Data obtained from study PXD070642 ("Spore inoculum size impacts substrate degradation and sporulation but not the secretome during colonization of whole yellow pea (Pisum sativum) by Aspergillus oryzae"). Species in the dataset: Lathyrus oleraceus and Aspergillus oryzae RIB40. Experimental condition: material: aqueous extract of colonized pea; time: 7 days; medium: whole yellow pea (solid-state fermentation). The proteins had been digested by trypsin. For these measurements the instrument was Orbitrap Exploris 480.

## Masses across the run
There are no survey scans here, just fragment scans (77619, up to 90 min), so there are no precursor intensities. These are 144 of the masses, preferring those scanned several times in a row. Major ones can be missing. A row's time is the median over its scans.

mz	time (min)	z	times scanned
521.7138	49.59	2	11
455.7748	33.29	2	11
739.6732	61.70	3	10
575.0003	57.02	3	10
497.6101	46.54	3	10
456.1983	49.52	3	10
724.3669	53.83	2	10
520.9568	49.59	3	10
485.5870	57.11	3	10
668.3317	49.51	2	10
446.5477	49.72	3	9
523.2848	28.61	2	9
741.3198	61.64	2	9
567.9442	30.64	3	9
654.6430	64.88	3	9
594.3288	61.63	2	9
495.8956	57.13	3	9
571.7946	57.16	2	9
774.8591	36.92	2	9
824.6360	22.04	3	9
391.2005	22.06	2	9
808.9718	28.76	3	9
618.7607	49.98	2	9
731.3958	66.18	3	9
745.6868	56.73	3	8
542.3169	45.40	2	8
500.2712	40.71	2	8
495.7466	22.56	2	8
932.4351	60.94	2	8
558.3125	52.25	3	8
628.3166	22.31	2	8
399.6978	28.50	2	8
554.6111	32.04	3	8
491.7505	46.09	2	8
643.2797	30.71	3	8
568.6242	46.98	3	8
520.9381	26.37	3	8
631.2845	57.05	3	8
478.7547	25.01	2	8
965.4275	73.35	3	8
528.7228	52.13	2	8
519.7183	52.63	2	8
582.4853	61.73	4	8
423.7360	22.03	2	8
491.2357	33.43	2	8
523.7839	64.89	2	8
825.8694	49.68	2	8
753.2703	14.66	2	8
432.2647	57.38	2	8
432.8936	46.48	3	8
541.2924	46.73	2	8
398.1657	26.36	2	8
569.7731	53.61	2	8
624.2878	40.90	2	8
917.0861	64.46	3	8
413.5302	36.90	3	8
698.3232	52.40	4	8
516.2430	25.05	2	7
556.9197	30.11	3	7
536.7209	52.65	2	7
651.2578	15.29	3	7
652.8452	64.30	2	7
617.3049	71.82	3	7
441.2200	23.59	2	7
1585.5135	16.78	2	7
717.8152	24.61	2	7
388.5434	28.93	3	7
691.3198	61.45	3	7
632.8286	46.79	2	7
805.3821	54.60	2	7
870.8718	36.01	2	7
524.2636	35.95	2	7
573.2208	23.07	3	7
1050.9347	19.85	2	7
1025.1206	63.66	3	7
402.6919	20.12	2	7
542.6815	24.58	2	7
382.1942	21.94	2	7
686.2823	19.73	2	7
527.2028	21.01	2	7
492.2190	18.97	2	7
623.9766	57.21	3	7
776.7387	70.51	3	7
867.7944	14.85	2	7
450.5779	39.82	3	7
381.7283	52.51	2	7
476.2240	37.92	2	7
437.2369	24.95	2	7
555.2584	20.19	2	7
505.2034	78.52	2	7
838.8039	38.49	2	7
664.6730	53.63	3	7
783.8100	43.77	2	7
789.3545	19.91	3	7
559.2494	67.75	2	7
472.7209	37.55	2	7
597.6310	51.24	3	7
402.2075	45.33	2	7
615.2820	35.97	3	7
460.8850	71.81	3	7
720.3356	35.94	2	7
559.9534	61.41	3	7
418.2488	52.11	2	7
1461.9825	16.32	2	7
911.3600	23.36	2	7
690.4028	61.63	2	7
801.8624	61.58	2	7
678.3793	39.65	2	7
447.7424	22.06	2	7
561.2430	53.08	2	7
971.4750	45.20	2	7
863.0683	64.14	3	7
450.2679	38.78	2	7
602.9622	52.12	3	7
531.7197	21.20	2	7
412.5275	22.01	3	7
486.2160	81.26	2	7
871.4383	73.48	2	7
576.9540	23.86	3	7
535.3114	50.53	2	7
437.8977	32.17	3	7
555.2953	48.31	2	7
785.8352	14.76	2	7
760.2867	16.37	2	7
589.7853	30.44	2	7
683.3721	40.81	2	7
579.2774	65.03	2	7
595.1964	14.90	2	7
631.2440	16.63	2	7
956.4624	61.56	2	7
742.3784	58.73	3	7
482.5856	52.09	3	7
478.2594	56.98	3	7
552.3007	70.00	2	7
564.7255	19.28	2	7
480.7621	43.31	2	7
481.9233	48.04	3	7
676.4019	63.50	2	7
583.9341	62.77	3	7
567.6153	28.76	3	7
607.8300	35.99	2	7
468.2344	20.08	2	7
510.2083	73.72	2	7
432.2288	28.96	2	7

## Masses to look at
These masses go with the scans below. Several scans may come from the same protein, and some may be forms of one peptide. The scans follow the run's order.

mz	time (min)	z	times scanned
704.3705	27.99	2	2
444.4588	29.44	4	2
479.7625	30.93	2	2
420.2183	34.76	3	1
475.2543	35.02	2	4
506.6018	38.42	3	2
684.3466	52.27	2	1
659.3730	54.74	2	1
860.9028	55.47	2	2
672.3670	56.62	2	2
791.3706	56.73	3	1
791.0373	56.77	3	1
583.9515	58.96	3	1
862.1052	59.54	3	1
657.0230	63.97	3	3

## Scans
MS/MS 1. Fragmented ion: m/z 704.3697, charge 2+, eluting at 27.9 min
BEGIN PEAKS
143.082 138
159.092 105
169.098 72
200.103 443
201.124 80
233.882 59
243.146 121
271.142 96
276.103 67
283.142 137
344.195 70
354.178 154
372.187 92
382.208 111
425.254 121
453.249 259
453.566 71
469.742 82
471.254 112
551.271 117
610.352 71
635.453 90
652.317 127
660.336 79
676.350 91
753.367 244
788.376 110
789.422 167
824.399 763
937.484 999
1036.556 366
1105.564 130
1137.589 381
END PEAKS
Peak identities: 551.271 = y5, 652.317 = y6 +T, 753.367 = y7 +T, 824.399 = y8 +A, 937.484 = y9 +I, 1036.556 = y10 +V, 1137.589 = y11 +T, 143.082 = b2 +AA, 200.103 = b3 +G, 271.142 = b4 +A, 372.187 = b5 +T, 471.254 = b6 +V, 660.336 = y14-NH3^2+, 354.178 = b5-H2O, 453.249 = b6-H2O, 243.146 = a4, 344.195 = a5, 201.124 = internal TV
Potential peptides:
- AAGATVIATTSSTEK	very strong

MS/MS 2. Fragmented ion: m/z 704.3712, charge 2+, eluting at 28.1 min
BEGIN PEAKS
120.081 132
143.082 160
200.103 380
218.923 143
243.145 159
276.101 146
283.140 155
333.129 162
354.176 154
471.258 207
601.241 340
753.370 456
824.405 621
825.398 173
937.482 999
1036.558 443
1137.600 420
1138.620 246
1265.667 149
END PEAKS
The same precursor as scan 1 and at about the same time. The peaks in common include scan 1's b2, b3, b6, y7, y8, y9, y10 and y11.
Peak identities: 753.370 = y7, 824.405 = y8 +A, 937.482 = y9 +I, 1036.558 = y10 +V, 1137.600 = y11 +T, 1265.667 = y13 +GA, 143.082 = b2 +AA, 200.103 = b3 +G, 471.258 = b6 +ATV, 354.176 = b5-H2O
Potential peptides:
- AAGATVIATTSSTEK	very strong

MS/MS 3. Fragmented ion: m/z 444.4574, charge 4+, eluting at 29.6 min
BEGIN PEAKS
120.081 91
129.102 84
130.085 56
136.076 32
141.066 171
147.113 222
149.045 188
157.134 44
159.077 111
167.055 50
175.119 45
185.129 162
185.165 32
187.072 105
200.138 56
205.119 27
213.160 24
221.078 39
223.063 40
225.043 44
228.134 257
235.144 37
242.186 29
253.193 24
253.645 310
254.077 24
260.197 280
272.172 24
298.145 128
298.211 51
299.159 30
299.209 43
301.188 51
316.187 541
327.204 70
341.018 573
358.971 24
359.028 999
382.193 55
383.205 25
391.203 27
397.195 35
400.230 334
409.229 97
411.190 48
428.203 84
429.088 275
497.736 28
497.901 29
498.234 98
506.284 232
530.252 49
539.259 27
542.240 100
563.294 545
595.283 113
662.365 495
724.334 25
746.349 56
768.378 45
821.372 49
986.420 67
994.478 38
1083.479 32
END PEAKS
Peak identities: none
Potential peptides: unknown

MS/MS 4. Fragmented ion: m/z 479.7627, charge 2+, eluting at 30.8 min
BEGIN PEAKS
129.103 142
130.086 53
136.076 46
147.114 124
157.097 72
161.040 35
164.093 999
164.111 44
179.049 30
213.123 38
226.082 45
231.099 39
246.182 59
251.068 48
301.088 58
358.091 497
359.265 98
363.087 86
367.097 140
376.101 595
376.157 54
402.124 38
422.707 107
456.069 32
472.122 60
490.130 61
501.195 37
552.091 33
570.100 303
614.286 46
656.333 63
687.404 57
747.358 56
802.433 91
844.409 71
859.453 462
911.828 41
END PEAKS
Peak identities: 147.114 = y1 +K, 246.182 = y2 +V, 359.265 = y3 +L, 687.404 = y6 +NDV, 802.433 = y7 +D, 859.453 = y8 +G, 157.097 = b2 +VG, 501.195 = b5 +DND, 130.086 = y1-NH3, 129.103 = a2, 402.124 = internal GDND
Potential peptides:
- VGDNDVLVK	very strong

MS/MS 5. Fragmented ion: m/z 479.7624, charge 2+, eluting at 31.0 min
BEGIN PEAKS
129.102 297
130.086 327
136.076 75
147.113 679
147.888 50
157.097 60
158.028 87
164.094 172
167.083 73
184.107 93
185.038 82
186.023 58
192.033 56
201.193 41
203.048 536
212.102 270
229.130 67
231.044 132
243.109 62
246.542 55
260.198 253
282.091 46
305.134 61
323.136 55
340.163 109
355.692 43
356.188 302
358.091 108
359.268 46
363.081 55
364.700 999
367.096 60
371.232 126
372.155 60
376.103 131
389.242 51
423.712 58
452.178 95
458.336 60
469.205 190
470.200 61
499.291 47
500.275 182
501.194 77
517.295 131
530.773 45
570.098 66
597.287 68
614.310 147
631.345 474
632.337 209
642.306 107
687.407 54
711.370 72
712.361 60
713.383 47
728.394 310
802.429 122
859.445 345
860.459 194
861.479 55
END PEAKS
The same precursor as scan 4 and at about the same time. The peaks in common include scan 4's b2, b5, y1, y3, y6, y7 and y8.
Peak identities: 147.113 = y1 +K, 359.268 = y3 +LV, 458.336 = y4 +V, 687.407 = y6 +ND, 802.429 = y7 +D, 859.445 = y8 +G, 157.097 = b2 +VG, 501.194 = b5 +DND, 130.086 = y1-NH3, 129.102 = a2
Potential peptides:
- VGDNDVLVK	very strong

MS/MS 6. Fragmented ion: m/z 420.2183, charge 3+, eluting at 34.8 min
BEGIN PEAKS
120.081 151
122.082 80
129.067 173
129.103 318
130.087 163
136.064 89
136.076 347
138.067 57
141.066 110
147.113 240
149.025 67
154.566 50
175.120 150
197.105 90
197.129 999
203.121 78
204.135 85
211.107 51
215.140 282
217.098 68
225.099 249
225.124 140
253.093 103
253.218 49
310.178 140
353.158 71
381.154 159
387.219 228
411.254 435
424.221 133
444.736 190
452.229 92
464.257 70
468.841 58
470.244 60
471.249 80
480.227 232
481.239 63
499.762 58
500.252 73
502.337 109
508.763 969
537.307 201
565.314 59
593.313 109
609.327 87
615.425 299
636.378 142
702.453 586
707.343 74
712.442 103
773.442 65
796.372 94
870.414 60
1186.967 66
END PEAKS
Peak identities: 147.113 = y1 +K, 310.178 = y2 +Y, 424.221 = y3 +N, 537.307 = y4 +I, 636.378 = y5 +V, 773.442 = y6 +H, 387.219 = y6^2+, 444.736 = y7^2+ +D, 508.763 = y9^2+ +GA, 565.314 = y10^2+ +L, 129.103 = y1-H2O, 130.087 = y1-NH3, 471.249 = y8-H2O^2+, 499.762 = y9-H2O^2+, 500.252 = y9-NH3^2+, 225.124 = b2-H2O, 215.140 = a2, 381.154 = internal GADH, 136.076 = immonium Y
Potential peptides:
- ELGADHVINYK	very strong

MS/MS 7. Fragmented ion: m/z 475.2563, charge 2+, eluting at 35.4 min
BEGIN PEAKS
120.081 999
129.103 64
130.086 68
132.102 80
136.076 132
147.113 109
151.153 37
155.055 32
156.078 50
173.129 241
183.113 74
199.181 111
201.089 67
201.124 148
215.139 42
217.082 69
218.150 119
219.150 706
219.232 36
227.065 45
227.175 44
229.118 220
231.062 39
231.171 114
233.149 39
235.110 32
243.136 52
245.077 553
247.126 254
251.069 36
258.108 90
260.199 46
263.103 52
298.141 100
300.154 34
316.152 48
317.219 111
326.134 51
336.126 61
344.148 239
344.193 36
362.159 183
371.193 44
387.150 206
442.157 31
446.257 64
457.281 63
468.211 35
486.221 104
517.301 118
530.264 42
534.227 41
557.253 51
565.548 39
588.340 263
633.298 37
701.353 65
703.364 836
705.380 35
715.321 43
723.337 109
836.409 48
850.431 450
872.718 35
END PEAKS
Peak identities: 147.113 = y1 +K, 218.150 = y2 +A, 317.219 = y3 +V, 446.257 = y4 +E, 517.301 = y5 +A, 588.340 = y6 +A, 703.364 = y7 +D, 850.431 = y8 +F, 633.298 = b6, 129.103 = y1-H2O, 130.086 = y1-NH3, 201.124 = y2-NH3, 219.150 = a2, 201.089 = internal AE, 229.118 = internal EV, 235.110 = internal FD-CO, 258.108 = internal DAA, 263.103 = internal FD, 300.154 = internal AEV, 371.193 = internal AAEV, 387.150 = internal DAAE, 120.081 = immonium F
Potential peptides:
- VFDAAEVAK	strong

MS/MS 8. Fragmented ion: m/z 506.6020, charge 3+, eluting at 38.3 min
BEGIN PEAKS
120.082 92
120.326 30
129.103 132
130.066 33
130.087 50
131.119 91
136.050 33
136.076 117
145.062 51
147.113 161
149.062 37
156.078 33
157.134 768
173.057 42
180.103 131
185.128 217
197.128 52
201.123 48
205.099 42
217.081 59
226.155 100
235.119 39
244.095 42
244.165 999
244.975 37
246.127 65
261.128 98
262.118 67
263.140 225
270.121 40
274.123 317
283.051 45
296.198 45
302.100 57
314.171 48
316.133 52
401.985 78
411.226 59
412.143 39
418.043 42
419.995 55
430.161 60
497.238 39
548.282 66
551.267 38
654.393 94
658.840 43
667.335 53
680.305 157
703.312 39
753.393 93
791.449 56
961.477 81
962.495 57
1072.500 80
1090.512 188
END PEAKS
Peak identities: 147.113 = y1 +K, 244.165 = y2 +P, 180.103 = y3^2+ +D, 654.393 = y6 +PVV, 791.449 = y7 +H, 667.335 = y12^2+, 185.128 = b2 +AI, 314.171 = b3 +E, 961.477 = b9, 129.103 = y1-H2O, 130.087 = y1-NH3, 226.155 = y2-H2O, 658.840 = y12-NH3^2+, 157.134 = a2, 197.128 = internal PV, 235.119 = internal HP, 296.198 = internal PVV, 411.226 = internal PVVD, 430.161 = internal EAND
Potential peptides:
- AIEANDIHPVVDPK	very strong

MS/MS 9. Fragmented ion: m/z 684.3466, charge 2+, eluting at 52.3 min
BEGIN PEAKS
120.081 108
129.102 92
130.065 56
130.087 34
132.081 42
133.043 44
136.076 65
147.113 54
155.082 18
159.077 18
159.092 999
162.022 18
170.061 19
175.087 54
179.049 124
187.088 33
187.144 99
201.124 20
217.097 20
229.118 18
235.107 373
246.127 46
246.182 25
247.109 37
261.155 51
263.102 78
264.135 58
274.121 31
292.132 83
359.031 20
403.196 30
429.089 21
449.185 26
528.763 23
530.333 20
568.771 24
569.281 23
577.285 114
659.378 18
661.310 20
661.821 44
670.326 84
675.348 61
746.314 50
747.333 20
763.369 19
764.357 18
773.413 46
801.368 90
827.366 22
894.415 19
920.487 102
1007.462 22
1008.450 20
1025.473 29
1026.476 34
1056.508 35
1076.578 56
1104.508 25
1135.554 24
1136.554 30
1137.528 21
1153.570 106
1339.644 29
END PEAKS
Peak identities: 147.113 = y1 +K, 246.182 = y2 +V, 530.333 = y5 +NGL, 659.378 = y6 +E, 773.413 = y7 +N, 920.487 = y8 +F, 1076.578 = y10 +GV, 292.132 = b2 +QY, 129.102 = y1-H2O, 130.087 = y1-NH3, 274.121 = b2-H2O, 577.285 = b5-H2O, 1104.508 = b10-H2O, 264.135 = a2, 675.348 = prec-H2O^2+, 120.081 = immonium F, 136.076 = immonium Y
Potential peptides:
- QYGVFNENGLVK	strong

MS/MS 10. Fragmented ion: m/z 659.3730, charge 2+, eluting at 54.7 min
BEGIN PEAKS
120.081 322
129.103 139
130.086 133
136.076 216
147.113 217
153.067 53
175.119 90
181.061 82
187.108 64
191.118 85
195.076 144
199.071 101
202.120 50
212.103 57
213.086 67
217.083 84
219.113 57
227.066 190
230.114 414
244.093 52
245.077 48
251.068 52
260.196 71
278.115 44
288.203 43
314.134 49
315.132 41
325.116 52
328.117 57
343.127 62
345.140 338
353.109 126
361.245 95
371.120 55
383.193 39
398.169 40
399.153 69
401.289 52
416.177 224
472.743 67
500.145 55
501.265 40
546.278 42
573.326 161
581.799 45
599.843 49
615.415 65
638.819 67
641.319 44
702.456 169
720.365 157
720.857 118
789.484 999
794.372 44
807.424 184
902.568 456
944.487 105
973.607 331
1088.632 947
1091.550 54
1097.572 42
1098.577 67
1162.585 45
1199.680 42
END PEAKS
Peak identities: 175.119 = y1 +R, 288.203 = y2 +L, 401.289 = y3 +I, 615.415 = y5 +TI, 702.456 = y6 +S, 789.484 = y7 +S, 902.568 = y8 +I, 973.607 = y9 +A, 1088.632 = y10 +D, 230.114 = b2 +TQ, 345.140 = b3 +D, 416.177 = b4 +A, 599.843 = y11-H2O^2+, 212.103 = b2-H2O, 213.086 = b2-NH3, 328.117 = b3-NH3, 398.169 = b4-H2O, 399.153 = b4-NH3, 202.120 = a2, 244.093 = internal QD, 315.132 = internal QDA
Potential peptides:
- TQDAISSTIILR	very strong

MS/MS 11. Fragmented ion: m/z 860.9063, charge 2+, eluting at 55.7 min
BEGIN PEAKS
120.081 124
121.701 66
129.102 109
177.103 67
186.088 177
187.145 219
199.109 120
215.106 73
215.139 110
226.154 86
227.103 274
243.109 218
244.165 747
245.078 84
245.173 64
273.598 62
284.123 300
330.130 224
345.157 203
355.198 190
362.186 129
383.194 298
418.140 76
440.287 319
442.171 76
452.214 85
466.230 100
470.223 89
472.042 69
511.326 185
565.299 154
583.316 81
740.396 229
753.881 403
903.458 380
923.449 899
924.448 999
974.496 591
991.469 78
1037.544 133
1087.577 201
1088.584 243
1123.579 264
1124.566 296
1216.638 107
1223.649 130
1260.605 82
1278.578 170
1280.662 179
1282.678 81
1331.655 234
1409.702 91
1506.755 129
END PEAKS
Peak identities: 244.165 = y2 +PK, 440.287 = y4 +PV, 511.326 = y5 +A, 740.396 = y7 +ND, 903.458 = y8 +Y, 974.496 = y9 +A, 1087.577 = y10 +L, 1216.638 = y11 +E, 1331.655 = y12 +D, 186.088 = b2 +AN, 243.109 = b3 +G, 129.102 = y1-H2O, 226.154 = y2-H2O, 284.123 = internal DAP, 383.194 = internal DAPV, 120.081 = immonium F, 1088.584 = y10 13C
Potential peptides:
- ANGFDELAYNDAPVPK	strong

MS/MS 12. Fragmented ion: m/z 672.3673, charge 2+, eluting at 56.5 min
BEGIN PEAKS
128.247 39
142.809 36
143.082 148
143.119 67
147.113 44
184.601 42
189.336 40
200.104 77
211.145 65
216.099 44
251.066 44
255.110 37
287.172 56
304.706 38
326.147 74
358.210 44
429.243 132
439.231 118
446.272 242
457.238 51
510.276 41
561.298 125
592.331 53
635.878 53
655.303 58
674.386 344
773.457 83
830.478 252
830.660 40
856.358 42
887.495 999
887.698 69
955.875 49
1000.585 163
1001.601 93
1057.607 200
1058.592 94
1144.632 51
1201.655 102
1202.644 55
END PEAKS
Peak identities: 446.272 = y4, 561.298 = y5 +D, 674.386 = y6 +I, 773.457 = y7 +V, 830.478 = y8 +G, 887.495 = y9 +G, 1000.585 = y10 +L, 1057.607 = y11 +G, 1144.632 = y12 +S, 1201.655 = y13 +G, 143.082 = b2 +AA, 200.104 = b3 +G, 457.238 = b6 +SGL, 429.243 = y4-NH3, 592.331 = y13-H2O^2+, 326.147 = b5-H2O, 439.231 = b6-H2O, 216.099 = internal AGS
Potential peptides:
- AAGSGLGGVIDGTLR	very strong

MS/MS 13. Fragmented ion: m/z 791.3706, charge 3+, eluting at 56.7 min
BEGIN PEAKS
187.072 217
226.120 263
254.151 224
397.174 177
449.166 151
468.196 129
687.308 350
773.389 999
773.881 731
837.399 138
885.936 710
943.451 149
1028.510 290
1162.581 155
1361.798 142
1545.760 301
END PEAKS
Peak identities: 687.308 = y6, 1028.510 = y10, 1545.760 = y14, 773.389 = y14^2+, 837.399 = y15^2+ +Q, 885.936 = y16^2+ +P, 943.451 = y17^2+ +D, 187.072 = b2 +EG, 397.174 = b4-H2O, 226.120 = internal PQ
Potential peptides:
- EGIDADPQPSWFGGVKPDQDGR as its M+1 isotope	strong

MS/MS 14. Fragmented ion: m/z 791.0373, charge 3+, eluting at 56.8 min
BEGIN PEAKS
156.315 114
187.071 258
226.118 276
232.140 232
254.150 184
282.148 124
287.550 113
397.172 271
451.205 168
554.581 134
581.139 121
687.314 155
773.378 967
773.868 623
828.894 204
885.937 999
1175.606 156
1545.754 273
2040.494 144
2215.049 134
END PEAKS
Peak identities: 232.140 = y2 +GR, 687.314 = y6, 1545.754 = y14, 773.378 = y14^2+, 885.937 = y16^2+ +PQ, 187.071 = b2 +EG, 828.894 = y15-NH3^2+, 282.148 = b3-H2O, 397.172 = b4-H2O, 226.118 = internal PQ
Potential peptides:
- EGIDADPQPSWFGGVKPDQDGR	weak

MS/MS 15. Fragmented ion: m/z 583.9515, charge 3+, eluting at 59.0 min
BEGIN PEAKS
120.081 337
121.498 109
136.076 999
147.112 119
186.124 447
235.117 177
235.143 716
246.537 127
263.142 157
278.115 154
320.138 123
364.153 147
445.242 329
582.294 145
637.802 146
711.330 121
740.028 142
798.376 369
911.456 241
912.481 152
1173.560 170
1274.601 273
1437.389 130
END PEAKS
Peak identities: 147.112 = y1 +K, 445.242 = y5, 582.294 = y6 +H, 711.330 = y7 +E, 798.376 = y8 +S, 911.456 = y9 +L, 1173.560 = y11 +DF, 1274.601 = y12 +T, 637.802 = y12^2+, 263.142 = b2 +VY, 235.143 = a2, 235.117 = internal HP, 278.115 = internal YN, 364.153 = internal TDF, 120.081 = immonium F, 136.076 = immonium Y
Potential peptides:
- VYNVTDFLSEHPGGSK	very strong

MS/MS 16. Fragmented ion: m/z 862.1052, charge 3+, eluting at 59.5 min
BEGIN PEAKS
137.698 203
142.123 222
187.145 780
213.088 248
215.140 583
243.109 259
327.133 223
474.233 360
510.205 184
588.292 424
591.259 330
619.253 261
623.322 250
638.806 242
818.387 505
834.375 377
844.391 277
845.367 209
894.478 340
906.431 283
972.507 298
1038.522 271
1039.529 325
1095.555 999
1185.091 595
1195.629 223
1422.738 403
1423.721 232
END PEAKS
Peak identities: 623.322 = y5, 894.478 = y8 +GTL, 1038.522 = y10 +GS, 1095.555 = y11 +G, 1422.738 = y14 +VEV, 972.507 = y19^2+, 1185.091 = y23^2+, 215.140 = b2 +LT, 187.145 = a2, 213.088 = internal PD, 243.109 = internal NQ, 327.133 = internal PDN, 1039.529 = y10 13C
Potential peptides:
- LTPDNVGVDHIVEVGGSGTLNQSFK as its M+1 isotope	strong

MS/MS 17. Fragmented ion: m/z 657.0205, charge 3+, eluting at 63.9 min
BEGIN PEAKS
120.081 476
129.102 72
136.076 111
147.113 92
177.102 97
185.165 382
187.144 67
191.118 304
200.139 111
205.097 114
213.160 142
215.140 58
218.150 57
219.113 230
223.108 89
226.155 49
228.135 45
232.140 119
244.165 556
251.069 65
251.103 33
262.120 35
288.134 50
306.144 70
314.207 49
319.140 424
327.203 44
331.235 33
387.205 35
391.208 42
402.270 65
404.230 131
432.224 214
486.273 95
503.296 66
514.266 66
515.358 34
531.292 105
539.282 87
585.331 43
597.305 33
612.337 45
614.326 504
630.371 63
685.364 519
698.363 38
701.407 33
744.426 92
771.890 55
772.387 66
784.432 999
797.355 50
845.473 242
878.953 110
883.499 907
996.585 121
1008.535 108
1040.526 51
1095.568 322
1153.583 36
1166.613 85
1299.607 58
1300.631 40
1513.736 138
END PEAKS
Peak identities: 147.113 = y1 +K, 244.165 = y2 +P, 612.337 = y6, 1040.526 = y9 +HQY, 698.363 = y12^2+ +NQL, 771.890 = y13^2+ +F, 878.953 = y15^2+ +TL, 213.160 = b2 +VI, 314.207 = b3 +T, 129.102 = y1-H2O, 226.155 = y2-H2O, 185.165 = a2, 120.081 = immonium F, 136.076 = immonium Y, 772.387 = y13^2+ 13C
Potential peptides:
- VITLFNQLHQYGPVDPK	very strong
Likely also present: FASYTNDIALAK (2+, m/z 657.34): 218.150 = y2, 219.113 = b2, 306.144 = b3, 331.235 = y3, 402.270 = y4, 515.358 = y5, 744.426 = y7, 845.473 = y8, 1008.535 = y9, 1095.568 = y10, 1166.613 = y11

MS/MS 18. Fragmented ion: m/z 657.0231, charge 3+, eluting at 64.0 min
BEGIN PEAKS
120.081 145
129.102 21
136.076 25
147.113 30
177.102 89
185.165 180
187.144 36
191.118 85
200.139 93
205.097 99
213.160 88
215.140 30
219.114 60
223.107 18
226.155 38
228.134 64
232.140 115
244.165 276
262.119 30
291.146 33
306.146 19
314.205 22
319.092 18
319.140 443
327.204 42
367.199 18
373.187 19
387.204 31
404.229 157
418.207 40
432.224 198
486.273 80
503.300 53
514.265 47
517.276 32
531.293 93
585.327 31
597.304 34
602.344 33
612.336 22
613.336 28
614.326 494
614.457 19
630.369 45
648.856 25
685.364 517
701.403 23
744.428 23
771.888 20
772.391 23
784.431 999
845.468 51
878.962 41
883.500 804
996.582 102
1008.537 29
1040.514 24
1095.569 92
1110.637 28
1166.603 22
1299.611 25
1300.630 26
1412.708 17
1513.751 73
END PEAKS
Same precursor as scan 17 and at about the same time. Shared peaks include that scan's b2, b3, y1, y2, y6, y9, y13^2+ and y15^2+.
Peak identities: 147.113 = y1 +K, 244.165 = y2 +P, 612.336 = y6, 1040.514 = y9 +HQY, 771.888 = y13^2+, 878.962 = y15^2+ +TL, 213.160 = b2 +VI, 314.205 = b3 +T, 129.102 = y1-H2O, 226.155 = y2-H2O, 185.165 = a2, 120.081 = immonium F, 136.076 = immonium Y, 772.391 = y13^2+ 13C
Potential peptides:
- VITLFNQLHQYGPVDPK	strong
Likely also present: GFNIVVAPGLDGR (2+, m/z 657.86): 205.097 = b2, 232.140 = y2, 319.140 = b3, 432.224 = b4, 517.276 = y5, 531.293 = b5, 614.326 = y6, 685.364 = y7, 784.431 = y8, 883.500 = y9, 996.582 = y10

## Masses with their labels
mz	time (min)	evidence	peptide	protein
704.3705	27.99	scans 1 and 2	AAGATVIATTSSTEK	DNA, SC023 (Q2UGR4)
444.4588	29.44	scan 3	no label	-
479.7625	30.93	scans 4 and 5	VGDNDVLVK	DNA, SC023 (Q2UGR4)
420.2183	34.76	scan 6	ELGADHVINYK	DNA, SC023 (Q2UGR4)
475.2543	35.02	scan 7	VFDAAEVAK	L-lactate dehydrogenase (cytochrome) (Q2UBJ4)
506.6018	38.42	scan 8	AIEANDIHPVVDPK	DNA, SC023 (Q2UGR4)
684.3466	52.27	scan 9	QYGVFNENGLVK	DNA, SC023 (Q2UGR4)
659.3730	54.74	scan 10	TQDAISSTIILR	DNA, SC020 (Q2U4L3)
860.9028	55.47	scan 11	ANGFDELAYNDAPVPK	DNA, SC023 (Q2UGR4)
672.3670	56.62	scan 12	AAGSGLGGVIDGTLR	DNA, SC023 (Q2UGR4)
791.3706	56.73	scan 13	EGIDADPQPSWFGGVKPDQDGR as its M+1 isotope	DNA, SC020 (Q2U4L3)
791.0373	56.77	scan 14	EGIDADPQPSWFGGVKPDQDGR (uncertain)	DNA, SC020 (Q2U4L3), if the peptide is right
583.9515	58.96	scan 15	VYNVTDFLSEHPGGSK	L-lactate dehydrogenase (cytochrome) (Q2UBJ4)
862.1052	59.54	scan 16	LTPDNVGVDHIVEVGGSGTLNQSFK as its M+1 isotope	DNA, SC023 (Q2UGR4)
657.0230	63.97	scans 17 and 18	VITLFNQLHQYGPVDPK	DNA, SC023 (Q2UGR4)

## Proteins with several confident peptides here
- Scans 1, 2, 4, 5, 6, 8, 9, 11, 12, 16, 17 and 18: 9 peptides of DNA, SC023 (AO090023000745, Q2UGR4). These scans cover residues 15-39, 91-134, 188-202, 208-218, 230-254 and 306-319 of its 347 residues.
- Scans 7 and 15: 2 peptides of L-lactate dehydrogenase (cytochrome) (AO090012000974, Q2UBJ4). These scans cover residues 4-12 and 27-42 of its 498 residues.
- Scans 10 and 13: 2 peptides of DNA, SC020 (AO090020000293, Q2U4L3). These scans cover residues 60-93 of its 300 residues. Scan 14 may belong here too.